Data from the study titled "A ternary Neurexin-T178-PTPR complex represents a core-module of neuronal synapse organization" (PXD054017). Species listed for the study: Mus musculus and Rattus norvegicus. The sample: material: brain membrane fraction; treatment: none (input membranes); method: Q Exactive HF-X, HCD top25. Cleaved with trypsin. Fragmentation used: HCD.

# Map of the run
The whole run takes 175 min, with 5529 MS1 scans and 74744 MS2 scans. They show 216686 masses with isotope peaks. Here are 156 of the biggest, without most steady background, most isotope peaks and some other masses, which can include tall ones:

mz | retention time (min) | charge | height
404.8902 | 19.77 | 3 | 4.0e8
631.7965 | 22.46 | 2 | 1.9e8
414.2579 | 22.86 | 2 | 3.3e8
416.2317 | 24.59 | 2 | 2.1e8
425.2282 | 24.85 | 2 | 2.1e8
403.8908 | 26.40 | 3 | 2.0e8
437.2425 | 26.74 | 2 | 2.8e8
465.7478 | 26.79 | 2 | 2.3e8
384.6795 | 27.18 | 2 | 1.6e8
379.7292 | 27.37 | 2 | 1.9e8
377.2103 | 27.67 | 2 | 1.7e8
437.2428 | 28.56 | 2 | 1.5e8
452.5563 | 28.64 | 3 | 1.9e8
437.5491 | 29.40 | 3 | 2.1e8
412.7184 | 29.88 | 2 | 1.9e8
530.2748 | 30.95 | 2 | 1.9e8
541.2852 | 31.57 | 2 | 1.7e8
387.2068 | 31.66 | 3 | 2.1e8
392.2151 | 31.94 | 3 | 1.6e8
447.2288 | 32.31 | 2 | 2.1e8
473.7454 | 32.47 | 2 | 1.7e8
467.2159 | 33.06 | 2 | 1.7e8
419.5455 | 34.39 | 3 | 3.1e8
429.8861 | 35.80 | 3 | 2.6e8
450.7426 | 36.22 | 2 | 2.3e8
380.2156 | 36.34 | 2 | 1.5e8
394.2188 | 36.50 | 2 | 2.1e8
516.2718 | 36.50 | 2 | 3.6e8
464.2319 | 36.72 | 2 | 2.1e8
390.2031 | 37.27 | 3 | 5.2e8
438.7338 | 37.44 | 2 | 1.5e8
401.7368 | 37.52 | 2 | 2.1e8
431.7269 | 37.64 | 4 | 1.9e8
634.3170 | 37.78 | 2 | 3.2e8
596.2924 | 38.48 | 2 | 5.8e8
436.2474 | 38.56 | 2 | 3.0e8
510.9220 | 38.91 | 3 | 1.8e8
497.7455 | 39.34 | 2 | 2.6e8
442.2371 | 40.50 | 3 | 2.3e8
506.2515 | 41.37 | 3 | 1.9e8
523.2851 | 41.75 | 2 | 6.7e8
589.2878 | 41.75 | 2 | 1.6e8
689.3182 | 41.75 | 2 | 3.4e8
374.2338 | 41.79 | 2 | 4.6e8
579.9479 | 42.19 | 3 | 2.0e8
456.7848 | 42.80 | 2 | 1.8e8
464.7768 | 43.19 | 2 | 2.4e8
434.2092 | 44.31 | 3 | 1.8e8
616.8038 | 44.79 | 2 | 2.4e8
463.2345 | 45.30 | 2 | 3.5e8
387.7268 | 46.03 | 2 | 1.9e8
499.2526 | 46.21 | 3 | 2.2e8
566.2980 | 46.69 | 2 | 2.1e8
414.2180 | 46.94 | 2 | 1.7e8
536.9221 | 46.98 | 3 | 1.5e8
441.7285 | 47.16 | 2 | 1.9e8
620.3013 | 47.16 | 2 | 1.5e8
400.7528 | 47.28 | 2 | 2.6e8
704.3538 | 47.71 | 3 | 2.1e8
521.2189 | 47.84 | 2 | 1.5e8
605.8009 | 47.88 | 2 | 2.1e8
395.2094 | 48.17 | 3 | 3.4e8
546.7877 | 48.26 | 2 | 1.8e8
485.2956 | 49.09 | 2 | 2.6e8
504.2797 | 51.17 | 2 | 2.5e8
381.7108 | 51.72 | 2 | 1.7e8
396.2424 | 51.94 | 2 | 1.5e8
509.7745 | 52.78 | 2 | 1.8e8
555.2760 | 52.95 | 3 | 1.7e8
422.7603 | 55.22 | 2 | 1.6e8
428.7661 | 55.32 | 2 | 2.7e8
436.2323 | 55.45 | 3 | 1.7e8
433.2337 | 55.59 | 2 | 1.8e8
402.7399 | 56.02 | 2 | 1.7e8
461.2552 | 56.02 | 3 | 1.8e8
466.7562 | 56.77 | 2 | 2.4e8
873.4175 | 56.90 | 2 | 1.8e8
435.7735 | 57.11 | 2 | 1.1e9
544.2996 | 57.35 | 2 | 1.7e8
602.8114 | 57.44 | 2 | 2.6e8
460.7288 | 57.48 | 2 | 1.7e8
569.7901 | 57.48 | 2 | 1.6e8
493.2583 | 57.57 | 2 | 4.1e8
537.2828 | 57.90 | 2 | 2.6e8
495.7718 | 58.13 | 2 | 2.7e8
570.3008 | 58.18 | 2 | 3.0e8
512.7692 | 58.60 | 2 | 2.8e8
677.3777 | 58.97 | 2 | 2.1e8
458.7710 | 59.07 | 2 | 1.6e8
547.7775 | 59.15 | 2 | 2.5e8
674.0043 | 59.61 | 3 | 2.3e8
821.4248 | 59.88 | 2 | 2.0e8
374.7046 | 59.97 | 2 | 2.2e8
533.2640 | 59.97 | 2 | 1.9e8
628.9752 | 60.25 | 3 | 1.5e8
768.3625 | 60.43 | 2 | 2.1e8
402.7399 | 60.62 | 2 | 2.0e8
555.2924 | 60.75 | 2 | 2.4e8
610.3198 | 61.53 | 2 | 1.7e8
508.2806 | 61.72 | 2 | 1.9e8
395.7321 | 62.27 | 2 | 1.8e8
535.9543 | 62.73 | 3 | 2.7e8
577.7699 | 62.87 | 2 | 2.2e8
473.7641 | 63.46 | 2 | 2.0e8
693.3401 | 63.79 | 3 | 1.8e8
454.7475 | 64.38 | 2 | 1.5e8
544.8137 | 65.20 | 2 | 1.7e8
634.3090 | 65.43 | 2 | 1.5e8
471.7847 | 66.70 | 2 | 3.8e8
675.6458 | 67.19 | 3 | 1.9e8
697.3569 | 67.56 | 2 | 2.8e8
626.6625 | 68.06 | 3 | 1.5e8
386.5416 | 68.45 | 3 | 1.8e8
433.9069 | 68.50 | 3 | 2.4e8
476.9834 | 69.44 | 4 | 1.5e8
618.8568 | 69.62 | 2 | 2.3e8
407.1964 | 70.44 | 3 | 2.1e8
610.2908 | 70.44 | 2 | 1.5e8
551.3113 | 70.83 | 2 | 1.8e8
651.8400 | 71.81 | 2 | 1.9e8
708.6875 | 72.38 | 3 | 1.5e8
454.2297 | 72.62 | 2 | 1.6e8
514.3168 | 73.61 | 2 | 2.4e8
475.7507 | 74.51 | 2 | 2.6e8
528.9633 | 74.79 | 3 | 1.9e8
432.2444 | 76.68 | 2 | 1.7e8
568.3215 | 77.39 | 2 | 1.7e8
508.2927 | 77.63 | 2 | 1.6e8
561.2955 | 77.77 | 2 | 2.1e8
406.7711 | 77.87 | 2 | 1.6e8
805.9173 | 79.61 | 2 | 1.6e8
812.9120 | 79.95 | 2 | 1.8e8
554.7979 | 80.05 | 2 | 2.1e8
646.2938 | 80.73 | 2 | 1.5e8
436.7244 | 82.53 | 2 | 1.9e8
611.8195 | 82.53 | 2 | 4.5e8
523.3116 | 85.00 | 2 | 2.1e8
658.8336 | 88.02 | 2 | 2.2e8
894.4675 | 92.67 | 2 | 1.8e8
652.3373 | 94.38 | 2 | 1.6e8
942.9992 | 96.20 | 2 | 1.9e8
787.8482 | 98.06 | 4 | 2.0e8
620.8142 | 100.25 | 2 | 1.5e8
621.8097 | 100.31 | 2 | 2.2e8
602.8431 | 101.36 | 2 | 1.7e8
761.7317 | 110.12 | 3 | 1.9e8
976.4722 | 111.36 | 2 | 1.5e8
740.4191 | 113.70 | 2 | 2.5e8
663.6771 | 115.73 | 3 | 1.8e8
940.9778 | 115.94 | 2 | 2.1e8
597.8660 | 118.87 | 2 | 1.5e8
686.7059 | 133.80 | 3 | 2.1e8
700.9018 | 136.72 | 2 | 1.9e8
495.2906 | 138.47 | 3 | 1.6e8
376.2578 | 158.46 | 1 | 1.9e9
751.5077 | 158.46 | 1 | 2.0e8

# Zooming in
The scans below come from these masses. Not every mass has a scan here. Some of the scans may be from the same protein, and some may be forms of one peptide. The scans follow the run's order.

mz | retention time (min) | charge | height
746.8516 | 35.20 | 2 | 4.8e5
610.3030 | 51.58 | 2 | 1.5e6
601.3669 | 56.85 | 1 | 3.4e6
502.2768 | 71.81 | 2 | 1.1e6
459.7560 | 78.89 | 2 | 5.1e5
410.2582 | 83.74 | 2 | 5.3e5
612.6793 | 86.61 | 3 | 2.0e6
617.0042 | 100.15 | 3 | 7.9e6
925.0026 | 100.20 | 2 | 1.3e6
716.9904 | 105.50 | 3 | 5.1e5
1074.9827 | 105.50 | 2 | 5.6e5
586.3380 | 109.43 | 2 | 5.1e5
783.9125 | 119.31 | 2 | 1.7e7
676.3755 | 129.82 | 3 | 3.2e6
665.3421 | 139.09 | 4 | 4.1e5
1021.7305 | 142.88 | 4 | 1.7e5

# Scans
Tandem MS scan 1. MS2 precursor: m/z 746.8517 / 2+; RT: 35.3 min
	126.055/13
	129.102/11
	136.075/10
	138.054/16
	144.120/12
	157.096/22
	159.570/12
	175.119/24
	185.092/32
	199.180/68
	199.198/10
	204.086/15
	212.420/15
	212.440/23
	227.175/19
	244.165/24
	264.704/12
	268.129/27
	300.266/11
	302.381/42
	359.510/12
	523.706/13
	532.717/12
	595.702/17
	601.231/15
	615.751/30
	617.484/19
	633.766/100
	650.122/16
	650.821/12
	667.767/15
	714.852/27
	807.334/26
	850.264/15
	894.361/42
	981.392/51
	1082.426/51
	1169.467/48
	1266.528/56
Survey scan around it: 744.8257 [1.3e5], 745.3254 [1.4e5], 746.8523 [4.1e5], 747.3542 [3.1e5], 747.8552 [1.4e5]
Marked peaks:
ion	m/z
y1-H2O	129.102
int. PS-CO	157.096
int. PS	185.092
a2	199.180
b2	227.175
y2	244.165
y10-H2O++	532.717
y12++	633.766
y7	807.334
y8	894.361
y9	981.392
y11	1169.467
y12	1266.528
Best hit: ILPSTSSSSC[Carbamidomethyl]DNPK - high, 99%
From: Sodium leak channel NALCN (Nalcn, Q8BXR5)

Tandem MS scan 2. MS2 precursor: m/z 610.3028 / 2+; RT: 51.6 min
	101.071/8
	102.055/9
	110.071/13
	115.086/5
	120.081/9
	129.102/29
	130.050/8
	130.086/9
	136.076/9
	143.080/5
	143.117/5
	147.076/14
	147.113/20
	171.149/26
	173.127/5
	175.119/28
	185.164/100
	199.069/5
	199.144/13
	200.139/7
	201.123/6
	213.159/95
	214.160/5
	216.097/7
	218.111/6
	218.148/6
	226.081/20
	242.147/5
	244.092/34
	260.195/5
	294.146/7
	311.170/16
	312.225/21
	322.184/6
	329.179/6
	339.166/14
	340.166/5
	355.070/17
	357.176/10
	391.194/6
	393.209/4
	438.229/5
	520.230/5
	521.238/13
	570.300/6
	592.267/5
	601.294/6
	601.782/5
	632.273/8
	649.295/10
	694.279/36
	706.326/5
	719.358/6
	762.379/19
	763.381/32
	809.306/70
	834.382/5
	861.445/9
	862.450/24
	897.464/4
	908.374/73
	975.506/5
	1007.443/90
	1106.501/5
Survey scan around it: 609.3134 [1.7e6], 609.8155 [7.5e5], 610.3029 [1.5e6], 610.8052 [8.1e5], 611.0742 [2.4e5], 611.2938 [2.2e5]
Marked peaks:
ion	m/z
Imm-E	102.055
int. VV-CO	171.149
y1	175.119
a2	185.164
int. VV	199.144
b2	213.159
b2 isotope	214.160
b3	312.225
y3	391.194
y4	520.230
p-H2O++	601.294
p-NH3++	601.782
y5	694.279
y6	809.306
y7	908.374
y8	1007.443
y9	1106.501
Best hit: LVVVDC[Propionamide]ESER - fairly high, 90%
From: Glutamate receptor 1 (Gria1, P23818)

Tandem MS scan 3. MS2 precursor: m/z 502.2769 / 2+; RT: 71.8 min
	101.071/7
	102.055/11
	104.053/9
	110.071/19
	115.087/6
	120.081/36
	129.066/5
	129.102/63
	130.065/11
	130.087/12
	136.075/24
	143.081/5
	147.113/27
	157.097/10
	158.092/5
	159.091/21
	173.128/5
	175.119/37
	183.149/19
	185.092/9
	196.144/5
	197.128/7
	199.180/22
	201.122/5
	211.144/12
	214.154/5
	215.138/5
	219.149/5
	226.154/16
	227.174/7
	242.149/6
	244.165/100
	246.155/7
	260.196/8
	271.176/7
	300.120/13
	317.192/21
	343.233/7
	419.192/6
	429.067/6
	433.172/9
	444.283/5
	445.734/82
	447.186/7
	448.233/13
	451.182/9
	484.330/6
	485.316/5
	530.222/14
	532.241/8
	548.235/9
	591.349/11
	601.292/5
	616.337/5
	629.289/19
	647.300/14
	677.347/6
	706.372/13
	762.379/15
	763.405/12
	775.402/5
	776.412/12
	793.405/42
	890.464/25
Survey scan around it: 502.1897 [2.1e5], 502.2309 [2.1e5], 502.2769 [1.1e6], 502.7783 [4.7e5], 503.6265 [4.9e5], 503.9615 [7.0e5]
Marked peaks:
ion	m/z
Imm-F	120.081
y1-H2O	129.102
y1-NH3	130.087
y1	147.113
int. PS-CO	157.097
int. TV-CO	173.128
a2	183.149
int. PS	185.092
int. VP	197.128
int. TV	201.122
b2	211.144
y2-H2O	226.154
y2	244.165
int. PSD	300.120
y3	343.233
y4	444.283
y8++	445.734
int. PSDF	447.186
int. SDFT	451.182
int. PSDFT	548.235
y5	591.349
int. PSDFTV	647.300
y6	706.372
y7-H2O	775.402
y7	793.405
y8	890.464
Best hit: LPSDFTVPK - high, 99%
From: Sodium leak channel NALCN (Nalcn, Q8BXR5)

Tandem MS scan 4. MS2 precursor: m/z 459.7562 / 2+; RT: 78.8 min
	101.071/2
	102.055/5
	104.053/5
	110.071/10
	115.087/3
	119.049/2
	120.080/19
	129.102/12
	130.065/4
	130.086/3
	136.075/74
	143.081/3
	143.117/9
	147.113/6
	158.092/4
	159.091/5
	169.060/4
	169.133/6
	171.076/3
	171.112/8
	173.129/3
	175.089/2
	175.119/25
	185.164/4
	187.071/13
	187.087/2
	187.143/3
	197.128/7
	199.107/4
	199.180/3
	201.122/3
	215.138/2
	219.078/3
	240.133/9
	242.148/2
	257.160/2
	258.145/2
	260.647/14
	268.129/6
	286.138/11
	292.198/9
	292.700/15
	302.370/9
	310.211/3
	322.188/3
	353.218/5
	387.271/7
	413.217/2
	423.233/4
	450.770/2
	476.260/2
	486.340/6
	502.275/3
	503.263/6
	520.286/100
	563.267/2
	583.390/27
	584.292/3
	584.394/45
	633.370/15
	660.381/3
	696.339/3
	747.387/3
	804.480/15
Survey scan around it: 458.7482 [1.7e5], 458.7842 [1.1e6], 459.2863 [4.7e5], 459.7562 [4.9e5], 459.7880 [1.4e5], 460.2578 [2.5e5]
Marked peaks:
ion	m/z
a1	102.055
Imm-F	120.080
y1-NH3	158.092
b2-H2O	169.060
y1	175.119
b2	187.071
a3	258.145
y4++	260.647
b3-H2O	268.129
b3	286.138
int. VIP	310.211
y2	322.188
y3	423.233
y4-H2O	502.275
y4-NH3	503.263
y4	520.286
y5	633.370
Best hit: EGVIPTFR - high, 99%
From: Sodium leak channel NALCN (Nalcn, Q8BXR5)

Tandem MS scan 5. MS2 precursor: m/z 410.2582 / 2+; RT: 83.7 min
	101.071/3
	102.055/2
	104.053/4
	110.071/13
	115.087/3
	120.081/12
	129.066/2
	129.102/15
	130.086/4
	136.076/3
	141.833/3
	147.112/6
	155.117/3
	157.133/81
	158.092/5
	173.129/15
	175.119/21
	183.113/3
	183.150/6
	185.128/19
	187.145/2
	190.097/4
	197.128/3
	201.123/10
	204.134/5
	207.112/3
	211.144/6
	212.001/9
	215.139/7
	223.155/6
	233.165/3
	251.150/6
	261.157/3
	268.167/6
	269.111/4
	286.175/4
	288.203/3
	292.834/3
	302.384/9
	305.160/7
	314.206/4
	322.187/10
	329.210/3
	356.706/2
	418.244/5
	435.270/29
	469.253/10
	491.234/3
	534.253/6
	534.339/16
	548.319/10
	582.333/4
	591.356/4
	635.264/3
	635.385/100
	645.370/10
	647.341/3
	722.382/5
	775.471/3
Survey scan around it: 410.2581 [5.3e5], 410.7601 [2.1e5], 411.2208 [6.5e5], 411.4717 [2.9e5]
Marked peaks:
ion	m/z
Imm-F	120.081
a2	157.133
y1-NH3	158.092
int. TV-CO	173.129
y1	175.119
int. TV-H2O	183.113
b2	185.128
int. IT-CO	187.145
int. IT-H2O	197.128
int. TV	201.123
int. IT	215.139
int. LF-CO	233.165
int. LF	261.157
b3-H2O	268.167
b3	286.175
y2-NH3	305.160
int. ITV	314.206
y2	322.187
y3-NH3	418.244
y3	435.270
y4	534.339
y5	635.385
Best hit: AITVLFR - high, 99%
From: Sodium leak channel NALCN (Nalcn, Q8BXR5)

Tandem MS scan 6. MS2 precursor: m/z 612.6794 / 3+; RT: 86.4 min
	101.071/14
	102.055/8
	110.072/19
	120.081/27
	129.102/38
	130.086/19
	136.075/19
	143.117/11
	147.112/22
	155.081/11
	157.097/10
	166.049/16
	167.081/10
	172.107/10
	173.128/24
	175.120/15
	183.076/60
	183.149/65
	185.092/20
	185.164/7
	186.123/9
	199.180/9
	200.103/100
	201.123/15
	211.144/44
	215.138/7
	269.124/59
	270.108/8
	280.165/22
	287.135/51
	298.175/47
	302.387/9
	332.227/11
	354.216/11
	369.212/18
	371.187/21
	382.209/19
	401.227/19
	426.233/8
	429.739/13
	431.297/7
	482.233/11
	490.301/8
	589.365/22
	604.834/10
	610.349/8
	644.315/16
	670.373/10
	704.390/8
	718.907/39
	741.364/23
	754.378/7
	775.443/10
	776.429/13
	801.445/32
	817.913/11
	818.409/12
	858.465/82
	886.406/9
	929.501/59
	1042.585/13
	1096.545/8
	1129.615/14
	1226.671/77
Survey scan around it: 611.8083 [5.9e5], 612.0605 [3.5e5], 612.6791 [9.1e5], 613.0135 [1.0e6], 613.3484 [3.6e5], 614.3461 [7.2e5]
Marked peaks:
ion	m/z
Imm-Q	101.071
y1-H2O	129.102
y1-NH3	130.086
y1	147.112
int. GP	155.081
int. VG	157.097
int. PS-H2O	167.081
a2	172.107
int. SL-CO	173.128
b2-NH3	183.076
int. LP-CO	183.149
int. PS	185.092
int. GK	186.123
b2	200.103
int. SL	201.123
int. LP	211.144
b3-H2O	269.124
b3-NH3	270.108
int. SLP-H2O	280.165
b3	287.135
int. SLP	298.175
y3	332.227
int. PSLA	369.212
b4-H2O	382.209
y8++	401.227
int. QSLP	426.233
y9++	429.739
y4	431.297
y6	589.365
y13-H2O++	604.834
b6	610.349
y14++	670.373
y7	704.390
y15++	718.907
y16++	775.443
b8-H2O	776.429
y8	801.445
y9	858.465
y10	929.501
y11	1042.585
y12	1129.615
y13	1226.671
Best hit: AQSLPLPSLAGPDASVGKK - high, 99%
From: Spectrin beta chain (Sptb, Q3UGX2)

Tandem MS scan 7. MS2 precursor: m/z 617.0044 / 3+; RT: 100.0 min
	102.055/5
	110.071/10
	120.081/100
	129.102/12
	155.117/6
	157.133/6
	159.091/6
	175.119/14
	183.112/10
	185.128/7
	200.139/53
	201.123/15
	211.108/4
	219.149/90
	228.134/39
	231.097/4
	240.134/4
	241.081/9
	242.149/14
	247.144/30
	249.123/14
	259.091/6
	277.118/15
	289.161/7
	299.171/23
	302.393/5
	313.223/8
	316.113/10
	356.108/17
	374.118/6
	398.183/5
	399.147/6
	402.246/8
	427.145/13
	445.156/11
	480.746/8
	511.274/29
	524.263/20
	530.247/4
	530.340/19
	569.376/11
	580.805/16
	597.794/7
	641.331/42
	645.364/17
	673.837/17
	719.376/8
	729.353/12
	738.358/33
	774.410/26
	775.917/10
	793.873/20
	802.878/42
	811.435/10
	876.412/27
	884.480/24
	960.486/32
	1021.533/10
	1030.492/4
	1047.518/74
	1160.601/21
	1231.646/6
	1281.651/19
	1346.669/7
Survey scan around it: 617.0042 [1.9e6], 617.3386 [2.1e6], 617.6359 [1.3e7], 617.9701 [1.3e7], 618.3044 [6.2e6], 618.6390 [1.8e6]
Marked peaks:
ion	m/z
Imm-E	102.055
Imm-H	110.071
y1	175.119
a2	200.139
b2-NH3	211.108
b2	228.134
int. ALG	242.149
b3	299.171
int. GEE	316.113
int. PYH	398.183
y9++	511.274
y5	569.376
y11++	641.331
y13++	719.376
y14++	775.917
y15++	811.435
y8	884.480
y9	1021.533
y11	1281.651
Best hit: NLALGVPYHGEEPLALR - high, 99%
From: Spectrin beta chain (Sptb, Q3UGX2)

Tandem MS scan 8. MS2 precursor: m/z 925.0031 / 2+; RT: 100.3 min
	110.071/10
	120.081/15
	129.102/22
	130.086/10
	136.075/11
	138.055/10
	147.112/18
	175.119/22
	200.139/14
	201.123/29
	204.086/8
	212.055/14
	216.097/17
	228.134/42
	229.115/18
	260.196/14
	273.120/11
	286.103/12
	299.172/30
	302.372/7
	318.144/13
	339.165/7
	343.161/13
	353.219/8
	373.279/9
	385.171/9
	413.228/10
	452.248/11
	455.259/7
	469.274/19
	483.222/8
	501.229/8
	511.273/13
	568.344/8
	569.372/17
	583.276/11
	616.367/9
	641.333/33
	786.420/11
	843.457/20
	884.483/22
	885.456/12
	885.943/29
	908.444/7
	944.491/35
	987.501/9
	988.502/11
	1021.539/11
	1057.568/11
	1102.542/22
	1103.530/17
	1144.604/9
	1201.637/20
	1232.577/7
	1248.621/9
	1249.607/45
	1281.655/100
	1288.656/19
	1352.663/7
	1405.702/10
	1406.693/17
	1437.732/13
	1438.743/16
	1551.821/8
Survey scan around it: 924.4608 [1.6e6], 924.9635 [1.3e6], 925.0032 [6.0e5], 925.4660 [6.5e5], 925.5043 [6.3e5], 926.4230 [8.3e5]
The same neutral mass as scan 7, in a different charge state and at about the same time. Recurring here: scan 7's b3, y1, y5, y8, y9, y9++, y11 and y11++.
Marked peaks:
ion	m/z
Imm-H	110.071
Imm-Y	136.075
y1	175.119
a2	200.139
b2	228.134
b3	299.172
b5-NH3	452.248
b5	469.274
y9++	511.273
b6	568.344
y5	569.372
y11++	641.333
y8	884.483
y9	1021.539
y11	1281.655
y13	1437.732
y13 isotope	1438.743
Best hit: NLALGVPYHGEEPLALR - high, 99%
From: Spectrin beta chain (Sptb, Q3UGX2)

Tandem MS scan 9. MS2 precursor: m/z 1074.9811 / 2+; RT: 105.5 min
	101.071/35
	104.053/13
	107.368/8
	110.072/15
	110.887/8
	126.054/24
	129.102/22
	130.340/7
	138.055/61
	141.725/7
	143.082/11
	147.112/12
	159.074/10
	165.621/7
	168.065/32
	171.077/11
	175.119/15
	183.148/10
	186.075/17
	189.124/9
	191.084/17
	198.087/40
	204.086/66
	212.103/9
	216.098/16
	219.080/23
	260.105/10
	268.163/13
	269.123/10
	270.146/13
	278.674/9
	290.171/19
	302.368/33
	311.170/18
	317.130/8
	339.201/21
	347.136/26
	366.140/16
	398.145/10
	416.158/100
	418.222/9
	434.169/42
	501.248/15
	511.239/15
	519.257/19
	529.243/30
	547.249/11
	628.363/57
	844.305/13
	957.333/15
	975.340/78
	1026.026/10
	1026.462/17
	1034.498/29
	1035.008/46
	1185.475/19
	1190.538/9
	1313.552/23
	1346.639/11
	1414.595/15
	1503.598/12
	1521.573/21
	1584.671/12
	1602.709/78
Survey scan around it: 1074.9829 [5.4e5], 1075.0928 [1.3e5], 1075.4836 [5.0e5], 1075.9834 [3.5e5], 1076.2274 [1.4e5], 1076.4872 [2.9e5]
Marked peaks:
ion	m/z
Imm-Q	101.071
Imm-M	104.053
Imm-H	110.072
y2	189.124
a2	191.084
b2	219.080
int. PLG	268.163
y3	290.171
int. PLGA	339.201
b3	347.136
b4-H2O	416.158
y5	418.222
b4	434.169
a5	519.257
b5-H2O	529.243
b5	547.249
y7	628.363
b14-H2O	1503.598
b14	1521.573
y16-H2O	1584.671
y16	1602.709
Best hit: SMQSIPC[Carbamidomethyl]MSHSSGMPLGATGL - fairly high, 90%
From: Glutamate receptor 1 (Gria1, P23818)

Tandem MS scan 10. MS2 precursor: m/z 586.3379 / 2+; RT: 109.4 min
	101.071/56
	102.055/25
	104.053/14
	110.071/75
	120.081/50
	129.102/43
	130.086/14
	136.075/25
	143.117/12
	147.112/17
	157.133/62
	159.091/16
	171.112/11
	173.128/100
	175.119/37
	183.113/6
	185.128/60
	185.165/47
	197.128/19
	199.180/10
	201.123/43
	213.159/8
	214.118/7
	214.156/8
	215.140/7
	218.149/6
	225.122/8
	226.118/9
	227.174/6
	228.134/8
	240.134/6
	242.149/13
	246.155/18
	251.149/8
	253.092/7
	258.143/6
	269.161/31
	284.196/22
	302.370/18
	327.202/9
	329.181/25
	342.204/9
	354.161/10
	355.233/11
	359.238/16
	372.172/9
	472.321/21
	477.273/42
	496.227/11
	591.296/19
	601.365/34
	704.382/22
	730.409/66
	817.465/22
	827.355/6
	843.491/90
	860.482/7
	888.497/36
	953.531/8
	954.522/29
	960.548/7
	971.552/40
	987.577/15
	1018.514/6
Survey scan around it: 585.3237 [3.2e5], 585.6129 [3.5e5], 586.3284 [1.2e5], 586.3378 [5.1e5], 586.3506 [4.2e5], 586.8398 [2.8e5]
Marked peaks:
ion	m/z
Imm-Q	101.071
Imm-E	102.055
a2	173.128
y1	175.119
b2-H2O	183.113
b2	201.123
y2	246.155
b3	329.181
int. LEE-H2O	354.161
y3	359.238
int. LEE	372.172
y4	472.321
y8-H2O++	477.273
y5	601.365
y6	730.409
y7	843.491
y8-H2O	953.531
y8-NH3	954.522
y8	971.552
Best hit: SLQLEELLAR - high, 99%
From: Sodium leak channel NALCN (Nalcn, Q8BXR5)
Likely co-fragmented peptide: ALVALLSEVEK (2+, m/z 586.35): y1 147.112, b2 185.128, b3 284.196, b4 355.233, y5 591.296, y6 704.382, y7 817.465, y8 888.497, y9 987.577

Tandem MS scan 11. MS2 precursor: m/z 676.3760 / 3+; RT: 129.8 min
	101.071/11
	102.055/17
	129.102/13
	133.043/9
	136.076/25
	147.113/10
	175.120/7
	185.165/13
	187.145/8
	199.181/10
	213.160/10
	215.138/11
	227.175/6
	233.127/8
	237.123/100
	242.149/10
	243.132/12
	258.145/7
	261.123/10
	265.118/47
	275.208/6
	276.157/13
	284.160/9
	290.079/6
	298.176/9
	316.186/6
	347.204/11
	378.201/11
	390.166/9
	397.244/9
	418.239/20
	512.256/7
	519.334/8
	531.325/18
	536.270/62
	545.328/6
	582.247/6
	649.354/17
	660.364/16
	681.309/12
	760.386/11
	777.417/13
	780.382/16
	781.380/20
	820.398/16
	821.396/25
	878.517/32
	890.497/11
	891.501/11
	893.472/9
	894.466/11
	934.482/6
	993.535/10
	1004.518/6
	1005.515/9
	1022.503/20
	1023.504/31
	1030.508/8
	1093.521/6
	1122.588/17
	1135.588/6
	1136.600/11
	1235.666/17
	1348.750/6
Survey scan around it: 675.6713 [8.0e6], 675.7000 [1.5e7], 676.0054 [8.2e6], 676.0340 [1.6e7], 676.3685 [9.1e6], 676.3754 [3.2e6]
Marked peaks:
ion	m/z
Imm-E	102.055
y1-H2O	129.102
Imm-Y	136.076
y1	147.113
a2	237.123
b2	265.118
y2	275.208
int. TTI-H2O	298.176
int. TTI	316.186
b3	378.201
y4	519.334
y7	878.517
y8	993.535
y9	1122.588
y10	1235.666
y11	1348.750
Best hit: TYIVTTILEDPYVMLKK - high, 99%
From: Glutamate receptor 1 (Gria1, P23818)
Likely co-fragmented peptide: NMGAHAVVLELLQIPYEK (3+, m/z 675.70): y2 276.157, y4 536.270, b6 582.247, y5 649.354, b7 681.309, y6 777.417, b8 780.382, y7 890.497, b9 893.472, b10 1022.503, b11 1135.588

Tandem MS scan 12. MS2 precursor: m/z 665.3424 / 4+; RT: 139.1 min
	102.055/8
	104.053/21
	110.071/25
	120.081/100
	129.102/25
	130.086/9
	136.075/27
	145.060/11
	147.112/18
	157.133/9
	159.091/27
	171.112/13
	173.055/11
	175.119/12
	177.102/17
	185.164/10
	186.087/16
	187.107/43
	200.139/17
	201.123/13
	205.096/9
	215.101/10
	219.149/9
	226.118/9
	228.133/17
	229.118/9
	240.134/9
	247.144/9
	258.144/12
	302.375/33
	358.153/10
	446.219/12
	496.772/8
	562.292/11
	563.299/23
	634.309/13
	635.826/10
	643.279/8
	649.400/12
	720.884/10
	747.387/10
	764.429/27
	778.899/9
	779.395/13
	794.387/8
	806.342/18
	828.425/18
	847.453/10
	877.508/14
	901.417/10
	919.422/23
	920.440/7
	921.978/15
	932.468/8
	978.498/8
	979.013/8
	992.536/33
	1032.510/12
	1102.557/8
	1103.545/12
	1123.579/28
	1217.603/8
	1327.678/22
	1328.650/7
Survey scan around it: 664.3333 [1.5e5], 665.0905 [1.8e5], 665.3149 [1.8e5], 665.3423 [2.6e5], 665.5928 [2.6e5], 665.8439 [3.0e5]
Marked peaks:
ion	m/z
Imm-M	104.053
Imm-H	110.071
Imm-F	120.081
y1-H2O	129.102
y1-NH3	130.086
Imm-Y	136.075
a2	145.060
y1	147.112
int. GI	171.112
b2	173.055
int. GF-CO	177.102
int. AN	186.087
int. NL-CO	200.139
int. DI-CO	201.123
int. GF	205.096
int. NL	228.133
int. DI	229.118
a3	258.144
int. GYH	358.153
y8++	496.772
y9++	562.292
y10++	635.826
b6	643.279
y5	649.400
y12++	720.884
y6	764.429
b7	806.342
y7	877.508
b8-H2O	901.417
b8	919.422
b8 isotope	920.440
y8	992.536
b9	1032.510
b10	1103.545
y9	1123.579
y11	1327.678
Best hit: N[Deamidated]GIGYHYILANLGFMDIDLNKFK picked at isotope +1 - fairly high, 90%
From: Glutamate receptor 1 (Gria1, P23818)

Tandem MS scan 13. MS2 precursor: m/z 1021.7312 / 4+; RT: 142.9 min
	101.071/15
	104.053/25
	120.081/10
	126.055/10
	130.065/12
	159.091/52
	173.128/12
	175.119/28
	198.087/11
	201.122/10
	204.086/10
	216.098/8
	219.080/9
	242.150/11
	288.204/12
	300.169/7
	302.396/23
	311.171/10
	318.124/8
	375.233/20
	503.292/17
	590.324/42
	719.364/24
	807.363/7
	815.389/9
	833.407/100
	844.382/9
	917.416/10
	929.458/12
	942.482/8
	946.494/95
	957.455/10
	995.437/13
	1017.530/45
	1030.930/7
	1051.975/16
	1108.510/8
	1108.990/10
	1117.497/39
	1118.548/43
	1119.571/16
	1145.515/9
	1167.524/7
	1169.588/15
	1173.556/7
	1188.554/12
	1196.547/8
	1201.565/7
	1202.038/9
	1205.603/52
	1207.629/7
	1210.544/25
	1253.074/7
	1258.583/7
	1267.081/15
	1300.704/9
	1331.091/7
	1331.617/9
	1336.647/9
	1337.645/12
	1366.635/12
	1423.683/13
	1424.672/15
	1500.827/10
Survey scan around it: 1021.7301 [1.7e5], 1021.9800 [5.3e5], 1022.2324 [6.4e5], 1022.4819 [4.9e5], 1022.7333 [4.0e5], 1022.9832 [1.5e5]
Marked peaks:
ion	m/z
Imm-Q	101.071
Imm-M	104.053
Imm-F	120.081
Imm-W	159.091
a2	173.128
y1	175.119
int. QS-H2O	198.087
b2	201.122
int. QS	216.098
int. SM	219.080
int. LQ	242.150
y2	288.204
int. WL	300.169
int. MW	318.124
y3	375.233
y4	503.292
y5	590.324
y6	719.364
b20+++	807.363
y7-H2O	815.389
y7	833.407
y8-NH3	929.458
y8	946.494
b17++	995.437
y9	1017.530
b18++	1051.975
b19-NH3++	1108.990
b19++	1117.497
y11	1205.603
b20++	1210.544
b21++	1267.081
b22++	1331.091
y12	1336.647
y12 isotope	1337.645
y13	1423.683
y13 isotope	1424.672
Best hit: LSNGSEWLFHGKDEEEMLMWLQSMSTAINESQSIR - high, 99%
From: Spectrin beta chain (Sptb, Q3UGX2)

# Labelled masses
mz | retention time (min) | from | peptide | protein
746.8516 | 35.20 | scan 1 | ILPSTSSSSC[Carbamidomethyl]DNPK | Nalcn
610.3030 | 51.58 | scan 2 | LVVVDC[Propionamide]ESER | Gria1
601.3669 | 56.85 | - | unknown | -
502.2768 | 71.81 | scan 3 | LPSDFTVPK | Nalcn
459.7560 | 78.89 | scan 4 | EGVIPTFR | Nalcn
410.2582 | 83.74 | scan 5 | AITVLFR | Nalcn
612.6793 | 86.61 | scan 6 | AQSLPLPSLAGPDASVGKK | Sptb
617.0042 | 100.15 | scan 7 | NLALGVPYHGEEPLALR | Sptb
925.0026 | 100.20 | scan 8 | NLALGVPYHGEEPLALR | Sptb
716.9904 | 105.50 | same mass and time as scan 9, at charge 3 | SMQSIPC[Carbamidomethyl]MSHSSGMPLGATGL | Gria1
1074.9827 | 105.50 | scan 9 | SMQSIPC[Carbamidomethyl]MSHSSGMPLGATGL | Gria1
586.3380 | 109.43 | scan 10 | SLQLEELLAR | Nalcn
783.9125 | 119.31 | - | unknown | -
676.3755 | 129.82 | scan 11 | TYIVTTILEDPYVMLKK | Gria1
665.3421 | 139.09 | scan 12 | N[Deamidated]GIGYHYILANLGFMDIDLNKFK picked at isotope +1 | Gria1
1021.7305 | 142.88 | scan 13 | LSNGSEWLFHGKDEEEMLMWLQSMSTAINESQSIR | Sptb

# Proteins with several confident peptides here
- Scans 1, 3, 4, 5 and 10: 5 peptides of Sodium leak channel NALCN (Nalcn, Q8BXR5). These scans cover residues 649-657, 680-693, 1378-1384, 1482-1489 and 1547-1556 of its 1738 residues.
- Scans 2, 9, 11 and 12: 4 peptides of Glutamate receptor 1 (Gria1, P23818). These scans cover residues 199-208, 222-244, 408-424 and 887-907 of its 907 residues.
- Scans 6, 7, 8 and 13: 3 peptides of Spectrin beta chain (Sptb, Q3UGX2). These scans cover residues 2224-2240, 2261-2295 and 2298-2316 of its 2329 residues.